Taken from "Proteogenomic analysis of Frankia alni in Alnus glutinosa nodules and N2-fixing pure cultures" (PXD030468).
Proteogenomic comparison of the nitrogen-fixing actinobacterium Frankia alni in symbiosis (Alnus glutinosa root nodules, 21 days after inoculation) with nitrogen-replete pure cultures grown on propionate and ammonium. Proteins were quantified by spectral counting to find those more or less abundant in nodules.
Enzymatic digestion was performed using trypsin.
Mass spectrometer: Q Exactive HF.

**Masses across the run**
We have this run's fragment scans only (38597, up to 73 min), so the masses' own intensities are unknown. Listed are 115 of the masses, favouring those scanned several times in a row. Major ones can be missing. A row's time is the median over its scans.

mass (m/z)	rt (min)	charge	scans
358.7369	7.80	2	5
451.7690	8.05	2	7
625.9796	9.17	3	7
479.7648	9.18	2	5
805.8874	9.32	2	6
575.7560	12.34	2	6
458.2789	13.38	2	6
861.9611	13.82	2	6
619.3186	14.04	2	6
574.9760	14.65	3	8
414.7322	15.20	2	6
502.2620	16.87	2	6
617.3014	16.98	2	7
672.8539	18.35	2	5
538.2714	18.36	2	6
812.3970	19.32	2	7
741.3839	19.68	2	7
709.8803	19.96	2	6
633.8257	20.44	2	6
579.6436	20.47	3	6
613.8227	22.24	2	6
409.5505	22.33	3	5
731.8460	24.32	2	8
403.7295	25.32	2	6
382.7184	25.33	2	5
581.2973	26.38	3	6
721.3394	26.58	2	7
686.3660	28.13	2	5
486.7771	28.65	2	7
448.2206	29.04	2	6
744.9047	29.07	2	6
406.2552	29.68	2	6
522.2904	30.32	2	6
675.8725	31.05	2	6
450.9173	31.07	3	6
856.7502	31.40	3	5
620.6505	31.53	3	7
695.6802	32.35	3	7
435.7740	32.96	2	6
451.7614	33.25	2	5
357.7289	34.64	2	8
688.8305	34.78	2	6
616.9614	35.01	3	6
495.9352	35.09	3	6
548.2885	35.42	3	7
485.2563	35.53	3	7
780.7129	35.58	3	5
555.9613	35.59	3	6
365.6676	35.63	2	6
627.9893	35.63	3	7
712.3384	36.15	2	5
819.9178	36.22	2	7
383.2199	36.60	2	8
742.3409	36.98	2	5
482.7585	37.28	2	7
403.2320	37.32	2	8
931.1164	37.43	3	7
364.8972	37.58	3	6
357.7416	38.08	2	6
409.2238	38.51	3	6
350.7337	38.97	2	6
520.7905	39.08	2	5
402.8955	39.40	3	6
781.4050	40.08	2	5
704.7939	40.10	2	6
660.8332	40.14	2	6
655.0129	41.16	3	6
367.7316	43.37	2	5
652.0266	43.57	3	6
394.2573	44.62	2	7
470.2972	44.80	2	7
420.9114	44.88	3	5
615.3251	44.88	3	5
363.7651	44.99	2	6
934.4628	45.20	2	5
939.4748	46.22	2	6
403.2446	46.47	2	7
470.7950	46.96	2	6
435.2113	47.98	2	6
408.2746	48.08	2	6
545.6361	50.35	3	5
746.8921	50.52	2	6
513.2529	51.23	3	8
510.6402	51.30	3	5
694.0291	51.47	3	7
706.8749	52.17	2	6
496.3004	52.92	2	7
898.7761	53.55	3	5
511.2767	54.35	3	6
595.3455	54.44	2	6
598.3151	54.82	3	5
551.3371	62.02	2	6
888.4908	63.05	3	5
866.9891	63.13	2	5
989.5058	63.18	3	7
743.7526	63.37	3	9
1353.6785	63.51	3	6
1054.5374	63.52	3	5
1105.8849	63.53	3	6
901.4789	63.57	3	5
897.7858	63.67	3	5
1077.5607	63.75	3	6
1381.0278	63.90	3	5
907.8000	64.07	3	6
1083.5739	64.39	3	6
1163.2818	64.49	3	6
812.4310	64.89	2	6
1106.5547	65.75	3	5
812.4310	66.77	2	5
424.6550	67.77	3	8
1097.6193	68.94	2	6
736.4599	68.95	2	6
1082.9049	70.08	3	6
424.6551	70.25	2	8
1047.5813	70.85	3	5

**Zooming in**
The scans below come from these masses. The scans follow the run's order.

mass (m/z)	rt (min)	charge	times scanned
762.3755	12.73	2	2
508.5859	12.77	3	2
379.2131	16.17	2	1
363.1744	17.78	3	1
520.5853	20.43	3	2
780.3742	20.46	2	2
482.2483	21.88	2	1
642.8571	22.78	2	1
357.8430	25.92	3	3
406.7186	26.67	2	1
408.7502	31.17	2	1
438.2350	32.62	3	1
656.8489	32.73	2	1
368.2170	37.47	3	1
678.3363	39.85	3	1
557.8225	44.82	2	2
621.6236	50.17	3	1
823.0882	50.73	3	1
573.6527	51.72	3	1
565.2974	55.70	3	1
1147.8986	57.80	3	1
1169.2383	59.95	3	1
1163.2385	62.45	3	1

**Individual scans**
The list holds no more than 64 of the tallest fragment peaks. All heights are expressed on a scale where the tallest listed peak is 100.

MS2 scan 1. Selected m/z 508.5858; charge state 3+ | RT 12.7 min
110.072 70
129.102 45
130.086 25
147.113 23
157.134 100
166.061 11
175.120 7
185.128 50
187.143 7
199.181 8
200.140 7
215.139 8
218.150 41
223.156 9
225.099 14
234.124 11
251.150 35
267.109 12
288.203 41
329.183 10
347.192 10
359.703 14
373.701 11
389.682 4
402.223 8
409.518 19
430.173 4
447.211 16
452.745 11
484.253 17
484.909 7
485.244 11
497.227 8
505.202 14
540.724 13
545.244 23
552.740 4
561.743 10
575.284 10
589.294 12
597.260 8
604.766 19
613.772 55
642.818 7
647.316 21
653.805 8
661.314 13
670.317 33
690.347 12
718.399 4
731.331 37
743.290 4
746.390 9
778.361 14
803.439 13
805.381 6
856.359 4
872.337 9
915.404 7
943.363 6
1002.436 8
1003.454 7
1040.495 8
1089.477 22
Fragment annotation: immonium H (110.072), y1-H2O+ (129.102), y1-NH3+ (130.086), y1+ (147.113), a2+ (157.134), b2+ (185.128), y2-H2O+ (200.140), y2+ (218.150), int LH-CO (223.156), int HS (225.099), int LH (251.150), int HE (267.109), y3-H2O+ (329.183), y3+ (347.192), b7++ (373.701), y6++ (389.682), y10+++ (409.518), int YHE (430.173), y11+++ (447.211), y4+ (484.253), y12+++ (484.909), y12+++ isotope (485.244), y9++ (545.244), y10-H2O++ (604.766), y10++ (613.772), y5+ (647.316), b11++ (653.805), y11-H2O++ (661.314), y11++ (670.317), a7+ (718.399), b7+ (746.390), y6+ (778.361), y7+ (915.404), y8+ (1002.436), b9+ (1040.495), y9+ (1089.477)
Interpretation: ALLHSSHMYHEAK (99%)

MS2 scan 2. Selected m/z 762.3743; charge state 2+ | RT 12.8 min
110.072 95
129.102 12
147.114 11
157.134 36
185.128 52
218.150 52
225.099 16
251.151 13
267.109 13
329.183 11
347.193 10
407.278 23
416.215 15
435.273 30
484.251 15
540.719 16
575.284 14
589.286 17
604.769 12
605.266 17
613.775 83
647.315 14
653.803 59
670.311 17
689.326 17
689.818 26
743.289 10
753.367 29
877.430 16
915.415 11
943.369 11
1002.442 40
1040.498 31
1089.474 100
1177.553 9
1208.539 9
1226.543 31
The same neutral mass as scan 1, in a different charge state and at about the same time. Recurring here: scan 1's y3+, y4+, y5+, y7+, y8+, y9+, y10++ and y11++.
Fragment annotation: immonium H (110.072), y1-H2O+ (129.102), y1+ (147.114), a2+ (157.134), b2+ (185.128), y2+ (218.150), int HS (225.099), int LH (251.151), int HE (267.109), y3-H2O+ (329.183), y3+ (347.193), a4+ (407.278), b4+ (435.273), y4+ (484.251), b10++ (589.286), y10-H2O++ (604.769), y10-NH3++ (605.266), y10++ (613.775), y5+ (647.315), b11++ (653.803), y11++ (670.311), b12++ (689.326), precursor-H2O++ (753.367), b8+ (877.430), y7+ (915.415), y8+ (1002.442), b9+ (1040.498), y9+ (1089.474), b10+ (1177.553), y10-H2O+ (1208.539), y10+ (1226.543)
Interpretation: ALLHSSHMYHEAK (99%)

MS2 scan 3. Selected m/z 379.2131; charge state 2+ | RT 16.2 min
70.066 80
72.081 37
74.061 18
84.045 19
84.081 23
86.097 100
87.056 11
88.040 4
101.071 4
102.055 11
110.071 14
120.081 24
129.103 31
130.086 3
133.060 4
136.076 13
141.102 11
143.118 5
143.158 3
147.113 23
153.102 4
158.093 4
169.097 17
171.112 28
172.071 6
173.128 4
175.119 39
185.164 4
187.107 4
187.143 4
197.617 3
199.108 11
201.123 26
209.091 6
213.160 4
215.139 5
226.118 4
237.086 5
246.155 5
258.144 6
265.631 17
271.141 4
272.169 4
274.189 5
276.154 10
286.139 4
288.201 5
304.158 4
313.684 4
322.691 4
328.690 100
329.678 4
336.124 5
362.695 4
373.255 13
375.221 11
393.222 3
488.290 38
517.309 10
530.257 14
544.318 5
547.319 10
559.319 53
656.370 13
Fragment annotation: immonium P (70.066), immonium V (72.081), a1+ (74.061), immonium D (88.040), int PA-CO (141.102), y1-NH3+ (158.093), int PA (169.097), a2+ (171.112), y1+ (175.119), b2+ (199.108), y2+ (274.189), int ADV (286.139), y6++ (328.690), y3+ (373.255), y5+ (559.319), y6+ (656.370)
Interpretation: TPADVVR (95%)

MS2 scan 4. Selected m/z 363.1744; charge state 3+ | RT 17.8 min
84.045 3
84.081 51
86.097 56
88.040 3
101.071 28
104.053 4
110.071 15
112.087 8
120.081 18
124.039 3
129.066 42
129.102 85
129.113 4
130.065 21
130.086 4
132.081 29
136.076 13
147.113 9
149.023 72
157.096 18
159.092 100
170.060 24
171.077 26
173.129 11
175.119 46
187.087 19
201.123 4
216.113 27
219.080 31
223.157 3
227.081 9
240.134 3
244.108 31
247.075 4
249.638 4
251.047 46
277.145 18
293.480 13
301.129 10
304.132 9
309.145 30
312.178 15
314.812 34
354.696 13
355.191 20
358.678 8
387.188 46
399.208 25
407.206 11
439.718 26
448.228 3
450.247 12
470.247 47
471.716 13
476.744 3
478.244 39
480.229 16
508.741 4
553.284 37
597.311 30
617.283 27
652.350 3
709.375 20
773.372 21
Fragment annotation: a2+ (101.071), immonium M (104.053), immonium H (110.071), immonium R-NH3 (112.087), b2+ (129.066), immonium R (129.113), immonium W (159.092), y1+ (175.119), y5-CH4SO++ (277.145), int GWG (301.129), int GVM(ox) (304.132), y5++ (309.145), y2+ (312.178), y7-CH4SO++ (355.191), y6++ (358.678), y7++ (387.188), y3+ (399.208), y8-CH4SO++ (448.228), y4+ (470.247), y8-NH3++ (471.716), y9-CH4SO++ (476.744), y8++ (480.229), y9++ (508.741), y5-CH4SO+ (553.284), y5+ (617.283), y6-CH4SO+ (652.350), y7-CH4SO+ (709.375), y7+ (773.372)
Interpretation: AGWGVM(ox)ASHR (99%)

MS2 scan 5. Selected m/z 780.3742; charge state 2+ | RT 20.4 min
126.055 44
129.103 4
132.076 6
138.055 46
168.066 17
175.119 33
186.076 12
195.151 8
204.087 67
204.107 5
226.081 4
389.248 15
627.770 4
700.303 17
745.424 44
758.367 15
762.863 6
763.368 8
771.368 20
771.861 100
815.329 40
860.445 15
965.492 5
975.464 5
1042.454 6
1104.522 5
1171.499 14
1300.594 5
Fragment annotation: y1+ (175.119), b2-NH3+ (226.081), y3+ (389.248), b11-H2O++ (627.770), b6+ (700.303), y6+ (745.424), precursor-H2O++ (771.368), precursor-NH3++ (771.861), b7+ (815.329), y7+ (860.445), y8+ (975.464), b9+ (1042.454), y9+ (1104.522), b10+ (1171.499), y11-NH3+ (1300.594)
Interpretation: NQGREDDNIETIR (99%)

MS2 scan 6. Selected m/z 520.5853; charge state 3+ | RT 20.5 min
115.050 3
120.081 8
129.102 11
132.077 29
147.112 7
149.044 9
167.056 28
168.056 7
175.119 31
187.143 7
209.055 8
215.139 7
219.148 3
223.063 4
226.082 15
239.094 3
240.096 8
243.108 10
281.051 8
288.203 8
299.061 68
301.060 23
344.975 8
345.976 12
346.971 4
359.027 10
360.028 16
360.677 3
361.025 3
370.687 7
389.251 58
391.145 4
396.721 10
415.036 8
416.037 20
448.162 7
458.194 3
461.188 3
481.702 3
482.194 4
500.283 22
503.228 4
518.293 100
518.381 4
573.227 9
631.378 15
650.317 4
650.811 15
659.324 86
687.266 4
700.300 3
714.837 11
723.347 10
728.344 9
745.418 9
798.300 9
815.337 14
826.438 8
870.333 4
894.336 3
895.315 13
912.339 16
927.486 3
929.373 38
Same neutral mass as scan 5, in a different charge state and at about the same time. Recurring here: scan 5's b6+, y1+, y3+ and y6+.
Fragment annotation: y1+ (175.119), int TI-CO (187.143), int TI (215.139), b2-NH3+ (226.082), b2+ (243.108), y2+ (288.203), y3+ (389.251), y4-H2O+ (500.283), y4+ (518.293), y5+ (631.378), y11-H2O++ (650.317), y11-NH3++ (650.811), y11++ (659.324), b6+ (700.300), y12-NH3++ (714.837), y12++ (723.347), y6+ (745.418), b7-NH3+ (798.300), b8-NH3+ (912.339), b8+ (929.373)
Interpretation: NQGREDDNIETIR (99%)

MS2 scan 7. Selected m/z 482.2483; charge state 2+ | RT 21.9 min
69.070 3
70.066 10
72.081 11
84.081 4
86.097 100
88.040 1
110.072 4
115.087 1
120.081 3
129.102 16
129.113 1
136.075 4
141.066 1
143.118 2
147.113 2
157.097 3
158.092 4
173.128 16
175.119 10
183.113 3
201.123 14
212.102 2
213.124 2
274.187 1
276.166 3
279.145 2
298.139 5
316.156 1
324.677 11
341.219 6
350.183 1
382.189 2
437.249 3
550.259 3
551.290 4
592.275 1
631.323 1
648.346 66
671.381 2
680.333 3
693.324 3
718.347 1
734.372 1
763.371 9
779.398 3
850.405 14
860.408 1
Fragment annotation: immonium P (70.066), immonium V (72.081), immonium L/I (86.097), immonium D (88.040), immonium R (129.113), immonium Y (136.075), y1-NH3+ (158.092), a2+ (173.128), y1+ (175.119), b2-H2O+ (183.113), b2+ (201.123), int PN (212.102), y2+ (274.187), b3-H2O+ (298.139), y5++ (324.677), y6++ (382.189), y3+ (437.249), y4+ (551.290), y5-NH3+ (631.323), y5+ (648.346), y6+ (763.371), y7+ (850.405)
Interpretation: ISDPNYVR (99%)

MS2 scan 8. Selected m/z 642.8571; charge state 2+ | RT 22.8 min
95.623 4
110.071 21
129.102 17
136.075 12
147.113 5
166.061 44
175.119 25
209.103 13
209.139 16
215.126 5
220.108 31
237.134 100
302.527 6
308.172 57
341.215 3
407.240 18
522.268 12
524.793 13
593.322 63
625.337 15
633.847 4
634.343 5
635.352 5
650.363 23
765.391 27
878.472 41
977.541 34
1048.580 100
Fragment annotation: immonium H (110.071), y1+ (175.119), int HA (209.103), a2+ (209.139), b2+ (237.134), b3+ (308.172), b4+ (407.240), y4+ (522.268), y9++ (524.793), y10++ (593.322), precursor-H2O++ (633.847), precursor-NH3++ (634.343), b6+ (635.352), y5+ (650.363), y6+ (765.391), y7+ (878.472), y8+ (977.541), y9+ (1048.580)
Interpretation: VHAVIDKFAER (99%)

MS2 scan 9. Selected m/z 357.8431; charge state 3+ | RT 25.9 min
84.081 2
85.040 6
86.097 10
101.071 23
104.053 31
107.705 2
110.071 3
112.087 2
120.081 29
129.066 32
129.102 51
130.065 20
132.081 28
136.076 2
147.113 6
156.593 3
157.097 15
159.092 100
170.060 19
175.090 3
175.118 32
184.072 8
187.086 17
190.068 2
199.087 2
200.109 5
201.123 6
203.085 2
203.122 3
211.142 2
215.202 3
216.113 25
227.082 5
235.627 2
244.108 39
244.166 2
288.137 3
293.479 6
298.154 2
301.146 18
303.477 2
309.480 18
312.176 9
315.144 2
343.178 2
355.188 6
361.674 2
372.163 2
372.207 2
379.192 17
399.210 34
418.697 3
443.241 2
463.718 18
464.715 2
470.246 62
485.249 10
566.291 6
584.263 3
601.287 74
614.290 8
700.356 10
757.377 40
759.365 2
Relative to scan 4, this peptide measures about 15.99 Da lighter. Shared peaks include scan 4's b2+, y1+, y2+, y3+ and y4+. Shifted by that mass, divided by the ion's charge: scan 4's y5+ to 601.287, y5++ to 301.146, y7+ to 757.377, y7++ to 379.192.
Fragment annotation: a2+ (101.071), immonium M (104.053), immonium H (110.071), immonium R-NH3 (112.087), b2+ (129.066), int GV-CO (129.102), y2++ (156.593), int GV (157.097), immonium W (159.092), int MA-CO (175.090), y1+ (175.118), y3++ (200.109), int MA (203.085), int GW-CO (216.113), y4++ (235.627), int GW (244.108), int GVM (288.137), y5++ (301.146), y2+ (312.176), b3+ (315.144), int WGV (343.178), b4+ (372.163), y7++ (379.192), y3+ (399.210), y8-NH3++ (463.718), y4+ (470.246), b6-H2O+ (584.263), y5+ (601.287), y6+ (700.356), y7+ (757.377)
Interpretation: AGWGVMASHR (99%)

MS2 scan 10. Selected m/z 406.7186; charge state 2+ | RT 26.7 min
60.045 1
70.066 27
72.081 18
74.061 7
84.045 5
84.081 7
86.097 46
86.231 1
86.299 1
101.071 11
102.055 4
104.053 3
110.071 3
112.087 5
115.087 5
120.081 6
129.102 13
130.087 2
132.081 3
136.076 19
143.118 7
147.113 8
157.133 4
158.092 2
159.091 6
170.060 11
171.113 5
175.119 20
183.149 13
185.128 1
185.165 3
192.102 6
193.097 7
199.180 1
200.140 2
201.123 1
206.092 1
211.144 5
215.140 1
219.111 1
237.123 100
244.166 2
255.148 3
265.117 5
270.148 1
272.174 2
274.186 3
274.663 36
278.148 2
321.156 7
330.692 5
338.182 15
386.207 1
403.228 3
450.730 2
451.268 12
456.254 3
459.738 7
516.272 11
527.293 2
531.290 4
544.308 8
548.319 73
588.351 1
Fragment annotation: nothing assigned
Interpretation: none found

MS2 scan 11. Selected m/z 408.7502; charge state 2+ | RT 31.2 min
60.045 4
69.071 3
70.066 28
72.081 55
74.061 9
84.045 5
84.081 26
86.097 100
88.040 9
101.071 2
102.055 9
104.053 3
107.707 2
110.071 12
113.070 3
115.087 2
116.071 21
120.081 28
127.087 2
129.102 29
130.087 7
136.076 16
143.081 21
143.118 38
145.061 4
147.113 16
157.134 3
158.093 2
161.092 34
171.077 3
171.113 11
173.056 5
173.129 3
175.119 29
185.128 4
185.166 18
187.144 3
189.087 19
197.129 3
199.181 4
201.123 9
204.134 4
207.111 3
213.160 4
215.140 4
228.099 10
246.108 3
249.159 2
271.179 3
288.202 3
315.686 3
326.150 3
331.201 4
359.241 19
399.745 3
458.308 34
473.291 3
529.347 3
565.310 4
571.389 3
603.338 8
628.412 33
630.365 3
Fragment annotation: a1+ (60.045), immonium V (72.081), immonium T (74.061), immonium L/I (86.097), int GI-CO (143.118), int AL-CO (157.134), y1-NH3+ (158.093), a2+ (161.092), b2-H2O+ (171.077), int GI (171.113), y1+ (175.119), int AL (185.128), int IV-CO (185.166), b2+ (189.087), int IV (213.160), b3-H2O+ (228.099), b3+ (246.108), y2-NH3+ (271.179), y2+ (288.202), y3+ (359.241), precursor-H2O++ (399.745), y4+ (458.308), y5+ (571.389), y6+ (628.412)
Interpretation: STGIVALR (99%)

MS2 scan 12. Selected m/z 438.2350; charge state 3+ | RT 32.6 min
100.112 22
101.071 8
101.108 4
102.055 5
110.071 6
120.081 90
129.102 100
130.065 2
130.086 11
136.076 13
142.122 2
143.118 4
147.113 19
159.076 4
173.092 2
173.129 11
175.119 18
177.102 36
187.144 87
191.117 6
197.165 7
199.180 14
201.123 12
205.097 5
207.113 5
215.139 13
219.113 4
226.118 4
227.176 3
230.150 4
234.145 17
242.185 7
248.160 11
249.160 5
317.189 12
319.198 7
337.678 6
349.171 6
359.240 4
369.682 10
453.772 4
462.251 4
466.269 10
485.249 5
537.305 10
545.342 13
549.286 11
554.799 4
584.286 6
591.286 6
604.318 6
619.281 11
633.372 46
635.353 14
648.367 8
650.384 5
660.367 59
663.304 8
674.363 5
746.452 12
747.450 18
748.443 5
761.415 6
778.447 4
Fragment annotation: immonium Q (101.071), immonium K (101.108), immonium F (120.081), y1-H2O+ (129.102), y1-NH3+ (130.086), y1+ (147.113), a2+ (177.102), b2+ (205.097), y2-H2O+ (230.150), y2+ (248.160), y6-NH3++ (317.189), y3+ (319.198), y8++ (453.772), y4+ (466.269), y5+ (537.305), y10++ (554.799), y6-NH3+ (633.372), y6+ (650.384), b6+ (663.304), y7-NH3+ (761.415), y7+ (778.447)
Interpretation: GFSDKQIAFATK (99%)

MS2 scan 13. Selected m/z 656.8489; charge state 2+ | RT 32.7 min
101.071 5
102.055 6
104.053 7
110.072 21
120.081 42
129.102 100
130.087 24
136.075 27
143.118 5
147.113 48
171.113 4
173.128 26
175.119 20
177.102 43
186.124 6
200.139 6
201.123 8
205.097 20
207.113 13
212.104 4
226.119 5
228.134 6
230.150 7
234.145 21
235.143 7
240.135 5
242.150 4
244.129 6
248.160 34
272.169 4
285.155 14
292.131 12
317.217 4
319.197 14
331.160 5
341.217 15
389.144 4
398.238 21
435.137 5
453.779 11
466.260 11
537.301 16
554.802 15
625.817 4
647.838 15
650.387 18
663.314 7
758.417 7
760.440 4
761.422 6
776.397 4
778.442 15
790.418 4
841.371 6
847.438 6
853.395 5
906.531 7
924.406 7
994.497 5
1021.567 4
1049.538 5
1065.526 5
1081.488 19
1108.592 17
The same neutral mass as scan 12, at another charge and at about the same time. Recurring here: that scan's y2+, y3+, y4+, y5+, y6+, y7+, y8++ and y10++.
Fragment annotation: immonium Q (101.071), immonium F (120.081), y1-H2O+ (129.102), y1-NH3+ (130.087), y1+ (147.113), a2+ (177.102), b2+ (205.097), y2-H2O+ (230.150), int QI (242.150), int DK (244.129), y2+ (248.160), b3+ (292.131), y3+ (319.197), int SDK (331.160), b4-H2O+ (389.144), y8++ (453.779), y4+ (466.260), y5+ (537.301), y10++ (554.802), precursor-H2O++ (647.838), y6+ (650.387), b6+ (663.314), y7-H2O+ (760.440), y7-NH3+ (761.422), b7+ (776.397), y7+ (778.442), b8+ (847.438), y8+ (906.531), b9+ (994.497), y9+ (1021.567), b10+ (1065.526), y10+ (1108.592)
Interpretation: GFSDKQIAFATK (99%)

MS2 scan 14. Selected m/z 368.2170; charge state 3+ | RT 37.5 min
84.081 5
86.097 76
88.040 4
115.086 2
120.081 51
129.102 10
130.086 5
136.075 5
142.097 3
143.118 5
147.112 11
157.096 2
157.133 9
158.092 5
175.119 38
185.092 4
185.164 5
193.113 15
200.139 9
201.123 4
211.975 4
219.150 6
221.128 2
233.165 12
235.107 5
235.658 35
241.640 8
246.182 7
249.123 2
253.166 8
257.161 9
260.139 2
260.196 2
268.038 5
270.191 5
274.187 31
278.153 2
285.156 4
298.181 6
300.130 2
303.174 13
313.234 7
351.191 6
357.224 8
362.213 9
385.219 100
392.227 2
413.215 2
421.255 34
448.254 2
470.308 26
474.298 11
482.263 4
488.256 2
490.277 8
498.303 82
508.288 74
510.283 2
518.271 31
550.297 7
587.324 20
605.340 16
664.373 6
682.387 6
Fragment annotation: immonium L/I (86.097), immonium D (88.040), immonium F (120.081), int PS-CO (157.096), y1-NH3+ (158.092), y1+ (175.119), int PS (185.092), b3++ (193.113), int SF (235.107), b2-NH3+ (253.166), y2-NH3+ (257.161), b2+ (270.191), y2+ (274.187), b5++ (298.181), y5++ (303.174), a3+ (357.224), precursor-H2O+++ (362.213), b3+ (385.219), y3+ (421.255), a4+ (470.308), y4-H2O+ (490.277), b4+ (498.303), y4+ (508.288), y5-H2O+ (587.324), y5+ (605.340), b6-H2O+ (664.373), b6+ (682.387)
Interpretation: LRDLPSFVR (99%)

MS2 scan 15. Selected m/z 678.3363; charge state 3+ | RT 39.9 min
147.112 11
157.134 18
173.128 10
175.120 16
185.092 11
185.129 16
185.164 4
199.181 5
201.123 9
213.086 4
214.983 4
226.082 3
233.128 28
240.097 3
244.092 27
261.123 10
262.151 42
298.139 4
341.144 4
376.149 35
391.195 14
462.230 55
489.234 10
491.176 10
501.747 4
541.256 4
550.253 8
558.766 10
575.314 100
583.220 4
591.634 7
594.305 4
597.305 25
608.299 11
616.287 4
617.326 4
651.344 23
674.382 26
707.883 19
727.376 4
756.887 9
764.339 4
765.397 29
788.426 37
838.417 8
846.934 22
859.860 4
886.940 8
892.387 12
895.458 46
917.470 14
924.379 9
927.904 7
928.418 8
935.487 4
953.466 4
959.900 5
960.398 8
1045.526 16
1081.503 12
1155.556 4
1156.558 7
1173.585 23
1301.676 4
Fragment annotation: int LA-CO (157.134), y1+ (175.120), int DP-CO (185.092), int LA (185.129), int DP (213.086), b3-H2O+ (226.082), int PY-CO (233.128), b3+ (244.092), int PY (261.123), y2+ (262.151), b4+ (341.144), int DPY (376.149), y3+ (391.195), y4+ (462.230), int PYDL (489.234), int DPYD (491.176), b10-NH3++ (550.253), b10++ (558.766), y5+ (575.314), y15+++ (597.305), int PYDLK (617.326), y11++ (651.344), y6+ (674.382), y12++ (707.883), y13-NH3++ (756.887), y13++ (765.397), y7+ (788.426), y14-NH3++ (838.417), y14++ (846.934), y15-NH3++ (886.940), y15++ (895.458), y8+ (917.470), y9+ (1045.526), y10-NH3+ (1156.558), y10+ (1173.585), y11+ (1301.676)
Interpretation: GADPYDLKQQENVLAESR (99%)

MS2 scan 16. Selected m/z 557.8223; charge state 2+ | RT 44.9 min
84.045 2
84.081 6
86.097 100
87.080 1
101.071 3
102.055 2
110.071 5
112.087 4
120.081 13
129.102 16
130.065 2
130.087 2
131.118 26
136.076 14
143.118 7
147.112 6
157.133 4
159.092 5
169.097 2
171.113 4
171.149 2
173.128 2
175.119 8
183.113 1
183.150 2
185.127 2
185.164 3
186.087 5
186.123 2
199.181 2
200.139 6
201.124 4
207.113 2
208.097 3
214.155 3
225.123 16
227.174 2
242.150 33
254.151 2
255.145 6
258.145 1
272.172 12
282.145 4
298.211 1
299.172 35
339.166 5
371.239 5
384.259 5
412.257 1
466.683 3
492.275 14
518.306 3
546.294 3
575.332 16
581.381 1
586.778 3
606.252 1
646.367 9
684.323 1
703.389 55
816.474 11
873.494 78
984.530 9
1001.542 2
Fragment annotation: immonium Q-NH3 (84.045), immonium L/I (86.097), immonium Q (101.071), immonium R-NH3 (112.087), immonium F (120.081), int GI-CO (143.118), int GI (171.113), y1+ (175.119), int QG (186.087), a2+ (214.155), b2-NH3+ (225.123), b2+ (242.150), y2-NH3+ (255.145), y2+ (272.172), b3-NH3+ (282.145), b3+ (299.172), y3+ (371.239), a4+ (384.259), b4+ (412.257), y4+ (518.306), y5+ (575.332), y6+ (646.367), y7+ (703.389), y8+ (816.474), y9+ (873.494), y10-NH3+ (984.530)
Interpretation: IQGIGAGFVPR (99%)

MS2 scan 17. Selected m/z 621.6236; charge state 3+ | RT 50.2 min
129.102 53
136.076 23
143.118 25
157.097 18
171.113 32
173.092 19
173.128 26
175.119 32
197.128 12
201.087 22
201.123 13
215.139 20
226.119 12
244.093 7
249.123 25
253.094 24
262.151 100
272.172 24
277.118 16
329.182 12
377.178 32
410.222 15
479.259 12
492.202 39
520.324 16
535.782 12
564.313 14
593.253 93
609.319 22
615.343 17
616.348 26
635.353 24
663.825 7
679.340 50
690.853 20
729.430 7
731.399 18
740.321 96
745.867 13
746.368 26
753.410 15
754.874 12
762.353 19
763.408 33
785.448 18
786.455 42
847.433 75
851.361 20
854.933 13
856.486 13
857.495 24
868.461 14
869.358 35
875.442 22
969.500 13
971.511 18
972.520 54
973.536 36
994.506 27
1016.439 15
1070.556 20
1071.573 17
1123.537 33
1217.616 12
Fragment annotation: nothing assigned
Interpretation: not identified

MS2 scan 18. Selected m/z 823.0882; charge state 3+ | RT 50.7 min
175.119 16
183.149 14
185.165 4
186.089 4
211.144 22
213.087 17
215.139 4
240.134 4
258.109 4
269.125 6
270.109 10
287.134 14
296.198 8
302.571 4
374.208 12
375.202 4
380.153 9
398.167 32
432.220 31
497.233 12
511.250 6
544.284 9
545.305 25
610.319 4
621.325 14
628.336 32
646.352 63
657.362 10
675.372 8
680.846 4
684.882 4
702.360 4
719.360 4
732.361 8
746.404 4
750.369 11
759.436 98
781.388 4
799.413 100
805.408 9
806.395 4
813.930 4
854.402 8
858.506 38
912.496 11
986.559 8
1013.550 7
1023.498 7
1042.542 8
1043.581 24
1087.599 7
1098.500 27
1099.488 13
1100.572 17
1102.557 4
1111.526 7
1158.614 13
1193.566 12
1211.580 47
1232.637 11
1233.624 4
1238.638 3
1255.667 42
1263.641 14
Fragment annotation: y1+ (175.119), int LP-CO (183.149), int GQ (186.089), int LP (211.144), int PD (213.087), int IT (215.139), b3-H2O+ (258.109), int PDG (270.109), y2-NH3+ (287.134), y3+ (375.202), int PDGQ (398.167), y4+ (432.220), int PDGQV (497.233), y5+ (545.305), int PDGQVI (610.319), y12++ (628.336), y6+ (646.352), y13++ (684.882), b7+ (719.360), y7+ (759.436), b8+ (806.395), b16++ (854.402), y8+ (858.506), y9+ (986.559), y10+ (1043.581), b10+ (1098.500), y11+ (1158.614), b11-H2O+ (1193.566), b11+ (1211.580), precursor++ (1233.624), y12-NH3+ (1238.638), y12+ (1255.667)
Interpretation: TSSSVEKSYELPDGQVITIGAER isolated at M+1 (99%)

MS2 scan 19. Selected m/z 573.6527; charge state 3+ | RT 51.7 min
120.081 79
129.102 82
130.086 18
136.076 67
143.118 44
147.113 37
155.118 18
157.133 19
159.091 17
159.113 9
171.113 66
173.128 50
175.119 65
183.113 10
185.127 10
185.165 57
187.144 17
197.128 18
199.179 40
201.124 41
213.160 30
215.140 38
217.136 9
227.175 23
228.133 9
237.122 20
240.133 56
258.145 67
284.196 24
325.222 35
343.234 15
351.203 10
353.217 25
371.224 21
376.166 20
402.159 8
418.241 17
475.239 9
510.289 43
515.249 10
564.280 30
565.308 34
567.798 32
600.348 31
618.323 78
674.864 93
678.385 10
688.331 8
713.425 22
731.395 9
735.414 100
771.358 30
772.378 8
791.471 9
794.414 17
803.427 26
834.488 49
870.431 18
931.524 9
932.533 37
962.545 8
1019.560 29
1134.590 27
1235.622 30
Fragment annotation: immonium F (120.081), a2+ (143.118), b2+ (171.113), int SI-CO (173.128), y1+ (175.119), int SI-H2O (183.113), int LT-CO (187.144), int LT-H2O (197.128), int IL-CO (199.179), int SI (201.124), int LT (215.140), int IL (227.175), int QV (228.133), b3-H2O+ (240.133), b3+ (258.145), a4+ (343.234), b4-H2O+ (353.217), b4+ (371.224), int TDGQ (402.159), y3+ (418.241), y9++ (510.289), y4+ (565.308), y10++ (567.798), y11++ (618.323), y12++ (674.864), y5+ (678.385), y13++ (731.395), y6+ (735.414), y15++ (803.427), y7+ (834.488), y8+ (962.545), y9+ (1019.560), y10+ (1134.590), y11+ (1235.622)
Interpretation: LGSILTDGQVGIFKDR (99%)

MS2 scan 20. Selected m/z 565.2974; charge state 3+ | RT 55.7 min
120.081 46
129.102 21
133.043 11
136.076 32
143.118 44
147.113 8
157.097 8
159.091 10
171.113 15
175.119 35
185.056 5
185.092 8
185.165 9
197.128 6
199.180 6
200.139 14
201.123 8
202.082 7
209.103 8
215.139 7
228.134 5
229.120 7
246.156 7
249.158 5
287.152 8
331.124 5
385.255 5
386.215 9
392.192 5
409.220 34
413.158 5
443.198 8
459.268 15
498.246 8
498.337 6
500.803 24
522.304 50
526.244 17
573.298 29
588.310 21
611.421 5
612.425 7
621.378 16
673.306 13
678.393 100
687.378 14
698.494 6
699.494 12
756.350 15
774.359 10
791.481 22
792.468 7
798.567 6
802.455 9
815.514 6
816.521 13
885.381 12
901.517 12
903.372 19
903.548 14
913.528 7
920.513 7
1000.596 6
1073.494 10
Fragment annotation: immonium F (120.081), int GV-CO (129.102), immonium Y (136.076), int GI-CO (143.118), int GV (157.097), int GI (171.113), y1+ (175.119), b2+ (209.103), y2+ (246.156), y3-NH3+ (392.192), y3+ (409.220), b4+ (413.158), b8-H2O++ (443.198), a5+ (498.246), y4+ (522.304), b5+ (526.244), y5+ (621.378), b6+ (673.306), y6+ (678.393), b7-H2O+ (756.350), b7+ (774.359), y7+ (791.481), b8-H2O+ (885.381), y8+ (920.513), b10+ (1073.494)
Interpretation: AHM(ox)GIFTELGVLYAR (99%)

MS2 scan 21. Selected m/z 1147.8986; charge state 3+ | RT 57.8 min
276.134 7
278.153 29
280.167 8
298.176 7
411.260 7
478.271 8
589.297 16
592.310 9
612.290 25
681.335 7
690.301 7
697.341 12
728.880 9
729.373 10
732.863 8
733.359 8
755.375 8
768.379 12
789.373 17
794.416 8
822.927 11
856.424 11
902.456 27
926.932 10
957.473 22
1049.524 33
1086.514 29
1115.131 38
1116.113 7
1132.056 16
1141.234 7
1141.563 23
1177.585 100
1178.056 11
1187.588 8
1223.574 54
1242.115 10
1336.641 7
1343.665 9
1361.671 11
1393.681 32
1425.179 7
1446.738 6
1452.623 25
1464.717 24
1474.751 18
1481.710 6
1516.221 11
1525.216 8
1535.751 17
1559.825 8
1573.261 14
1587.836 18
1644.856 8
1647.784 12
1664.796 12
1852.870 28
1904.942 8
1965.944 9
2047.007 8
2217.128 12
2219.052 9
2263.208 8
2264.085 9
Fragment annotation: int FQ (276.134), y2+ (278.153), int PSL-H2O (280.167), int PSL (298.176), y4+ (478.271), b9++ (589.297), y5+ (592.310), y10++ (612.290), b11++ (681.335), b5+ (690.301), y12++ (697.341), b12-H2O++ (728.880), b12-NH3++ (729.373), y13++ (732.863), y13++ isotope (733.359), y6+ (755.375), y14++ (768.379), b6+ (789.373), y7+ (856.424), b7+ (902.456), y8+ (957.473), b8+ (1049.524), y9+ (1086.514), b9+ (1177.585), y10+ (1223.574), b11-H2O+ (1343.665), b11+ (1361.671), y12+ (1393.681), y13+ (1464.717), b12+ (1474.751), y14+ (1535.751), y29++ (1647.784), y15+ (1664.796)
Interpretation: FRC(cam)PEVLFQPSLVGM(ox)EAAGIHETTYNSIMK (99%)

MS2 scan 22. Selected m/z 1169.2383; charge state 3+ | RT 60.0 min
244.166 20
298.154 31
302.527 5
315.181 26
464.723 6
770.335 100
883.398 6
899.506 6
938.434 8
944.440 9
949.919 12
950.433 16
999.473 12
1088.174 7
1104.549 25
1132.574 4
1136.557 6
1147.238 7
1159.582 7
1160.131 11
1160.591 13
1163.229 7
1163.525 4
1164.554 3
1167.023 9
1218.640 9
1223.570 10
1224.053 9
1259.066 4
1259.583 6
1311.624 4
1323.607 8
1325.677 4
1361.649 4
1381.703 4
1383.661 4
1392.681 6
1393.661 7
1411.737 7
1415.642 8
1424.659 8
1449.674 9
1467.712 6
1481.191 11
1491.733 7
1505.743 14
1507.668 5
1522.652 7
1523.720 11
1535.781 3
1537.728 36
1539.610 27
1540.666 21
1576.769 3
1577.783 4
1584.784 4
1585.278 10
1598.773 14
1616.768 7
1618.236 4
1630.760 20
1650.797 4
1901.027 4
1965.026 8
Fragment annotation: y2+ (244.166), b13++ (770.335), b16++ (949.919), b17++ (999.473), precursor-CH4SO+++ (1147.238), b20++ (1167.023), b21++ (1223.570), b22++ (1259.066), b23++ (1323.607), b25-H2O++ (1415.642), b12+ (1424.659), b26++ (1481.191), b13-NH3+ (1522.652), b27++ (1537.728), b28++ (1630.760), y17+ (1965.026)
Interpretation: GYFEDRRPASNMDPYVVTSM(ox)IAETTIIWKP isolated at M+2 (45%) / GYFEDRRPASNMDPYVVTSM(ox)IAETTILWKP isolated at M+2 (45%)
The I/L forms fit the peaks equally well.

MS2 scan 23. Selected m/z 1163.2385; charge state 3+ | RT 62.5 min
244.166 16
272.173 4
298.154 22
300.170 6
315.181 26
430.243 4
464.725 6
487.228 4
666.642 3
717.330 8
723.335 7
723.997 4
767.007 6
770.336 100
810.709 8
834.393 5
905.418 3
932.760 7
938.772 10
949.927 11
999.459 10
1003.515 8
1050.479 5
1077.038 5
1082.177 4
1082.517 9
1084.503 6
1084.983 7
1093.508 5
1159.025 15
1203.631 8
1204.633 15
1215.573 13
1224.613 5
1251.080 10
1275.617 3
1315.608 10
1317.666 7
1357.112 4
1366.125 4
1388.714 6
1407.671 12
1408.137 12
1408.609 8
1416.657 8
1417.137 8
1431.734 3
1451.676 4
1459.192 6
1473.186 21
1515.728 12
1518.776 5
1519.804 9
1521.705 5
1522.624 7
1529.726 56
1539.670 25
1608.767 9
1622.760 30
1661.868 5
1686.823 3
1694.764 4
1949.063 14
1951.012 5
Fragment annotation: y2+ (244.166), y4++ (272.173), int IW (300.170), int WK (315.181), y3+ (430.243), b13++ (770.336), b16++ (949.927), b17++ (999.459), b19-H2O++ (1084.503), b19-NH3++ (1084.983), b19++ (1093.508), b20++ (1159.025), b21++ (1215.573), b22++ (1251.080), b23++ (1315.608), b24-H2O++ (1357.112), b24++ (1366.125), b25-H2O++ (1407.671), b25-NH3++ (1408.137), b25++ (1416.657), b26++ (1473.186), b13-NH3+ (1522.624), b27++ (1529.726), b13+ (1539.670), b28++ (1622.760), b29++ (1686.823), y17+ (1949.063)
Interpretation: GYFEDRRPASNMDPYVVTSMIAETTIIWKP (45%) / GYFEDRRPASNMDPYVVTSMIAETTILWKP (45%)
The I/L forms fit the peaks equally well.

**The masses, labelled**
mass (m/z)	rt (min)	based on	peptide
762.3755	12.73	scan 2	ALLHSSHMYHEAK
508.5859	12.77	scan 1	ALLHSSHMYHEAK
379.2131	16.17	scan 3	TPADVVR
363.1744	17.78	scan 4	AGWGVM(ox)ASHR
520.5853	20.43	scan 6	NQGREDDNIETIR
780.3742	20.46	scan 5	NQGREDDNIETIR
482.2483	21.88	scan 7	ISDPNYVR
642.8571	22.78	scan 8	VHAVIDKFAER
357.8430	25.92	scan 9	AGWGVMASHR
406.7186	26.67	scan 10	not assigned
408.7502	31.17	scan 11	STGIVALR
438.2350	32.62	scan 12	GFSDKQIAFATK
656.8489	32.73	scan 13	GFSDKQIAFATK
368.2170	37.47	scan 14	LRDLPSFVR
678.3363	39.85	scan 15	GADPYDLKQQENVLAESR
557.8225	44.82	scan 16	IQGIGAGFVPR
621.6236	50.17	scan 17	not assigned
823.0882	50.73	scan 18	TSSSVEKSYELPDGQVITIGAER isolated at M+1
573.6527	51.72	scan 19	LGSILTDGQVGIFKDR
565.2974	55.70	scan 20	AHM(ox)GIFTELGVLYAR
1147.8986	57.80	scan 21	FRC(cam)PEVLFQPSLVGM(ox)EAAGIHETTYNSIMK
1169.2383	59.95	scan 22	GYFEDRRPASNMDPYVVTSM(ox)IAETTIIWKP isolated at M+2 (I or L uncertain)
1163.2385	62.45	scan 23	GYFEDRRPASNMDPYVVTSMIAETTIIWKP (I or L uncertain)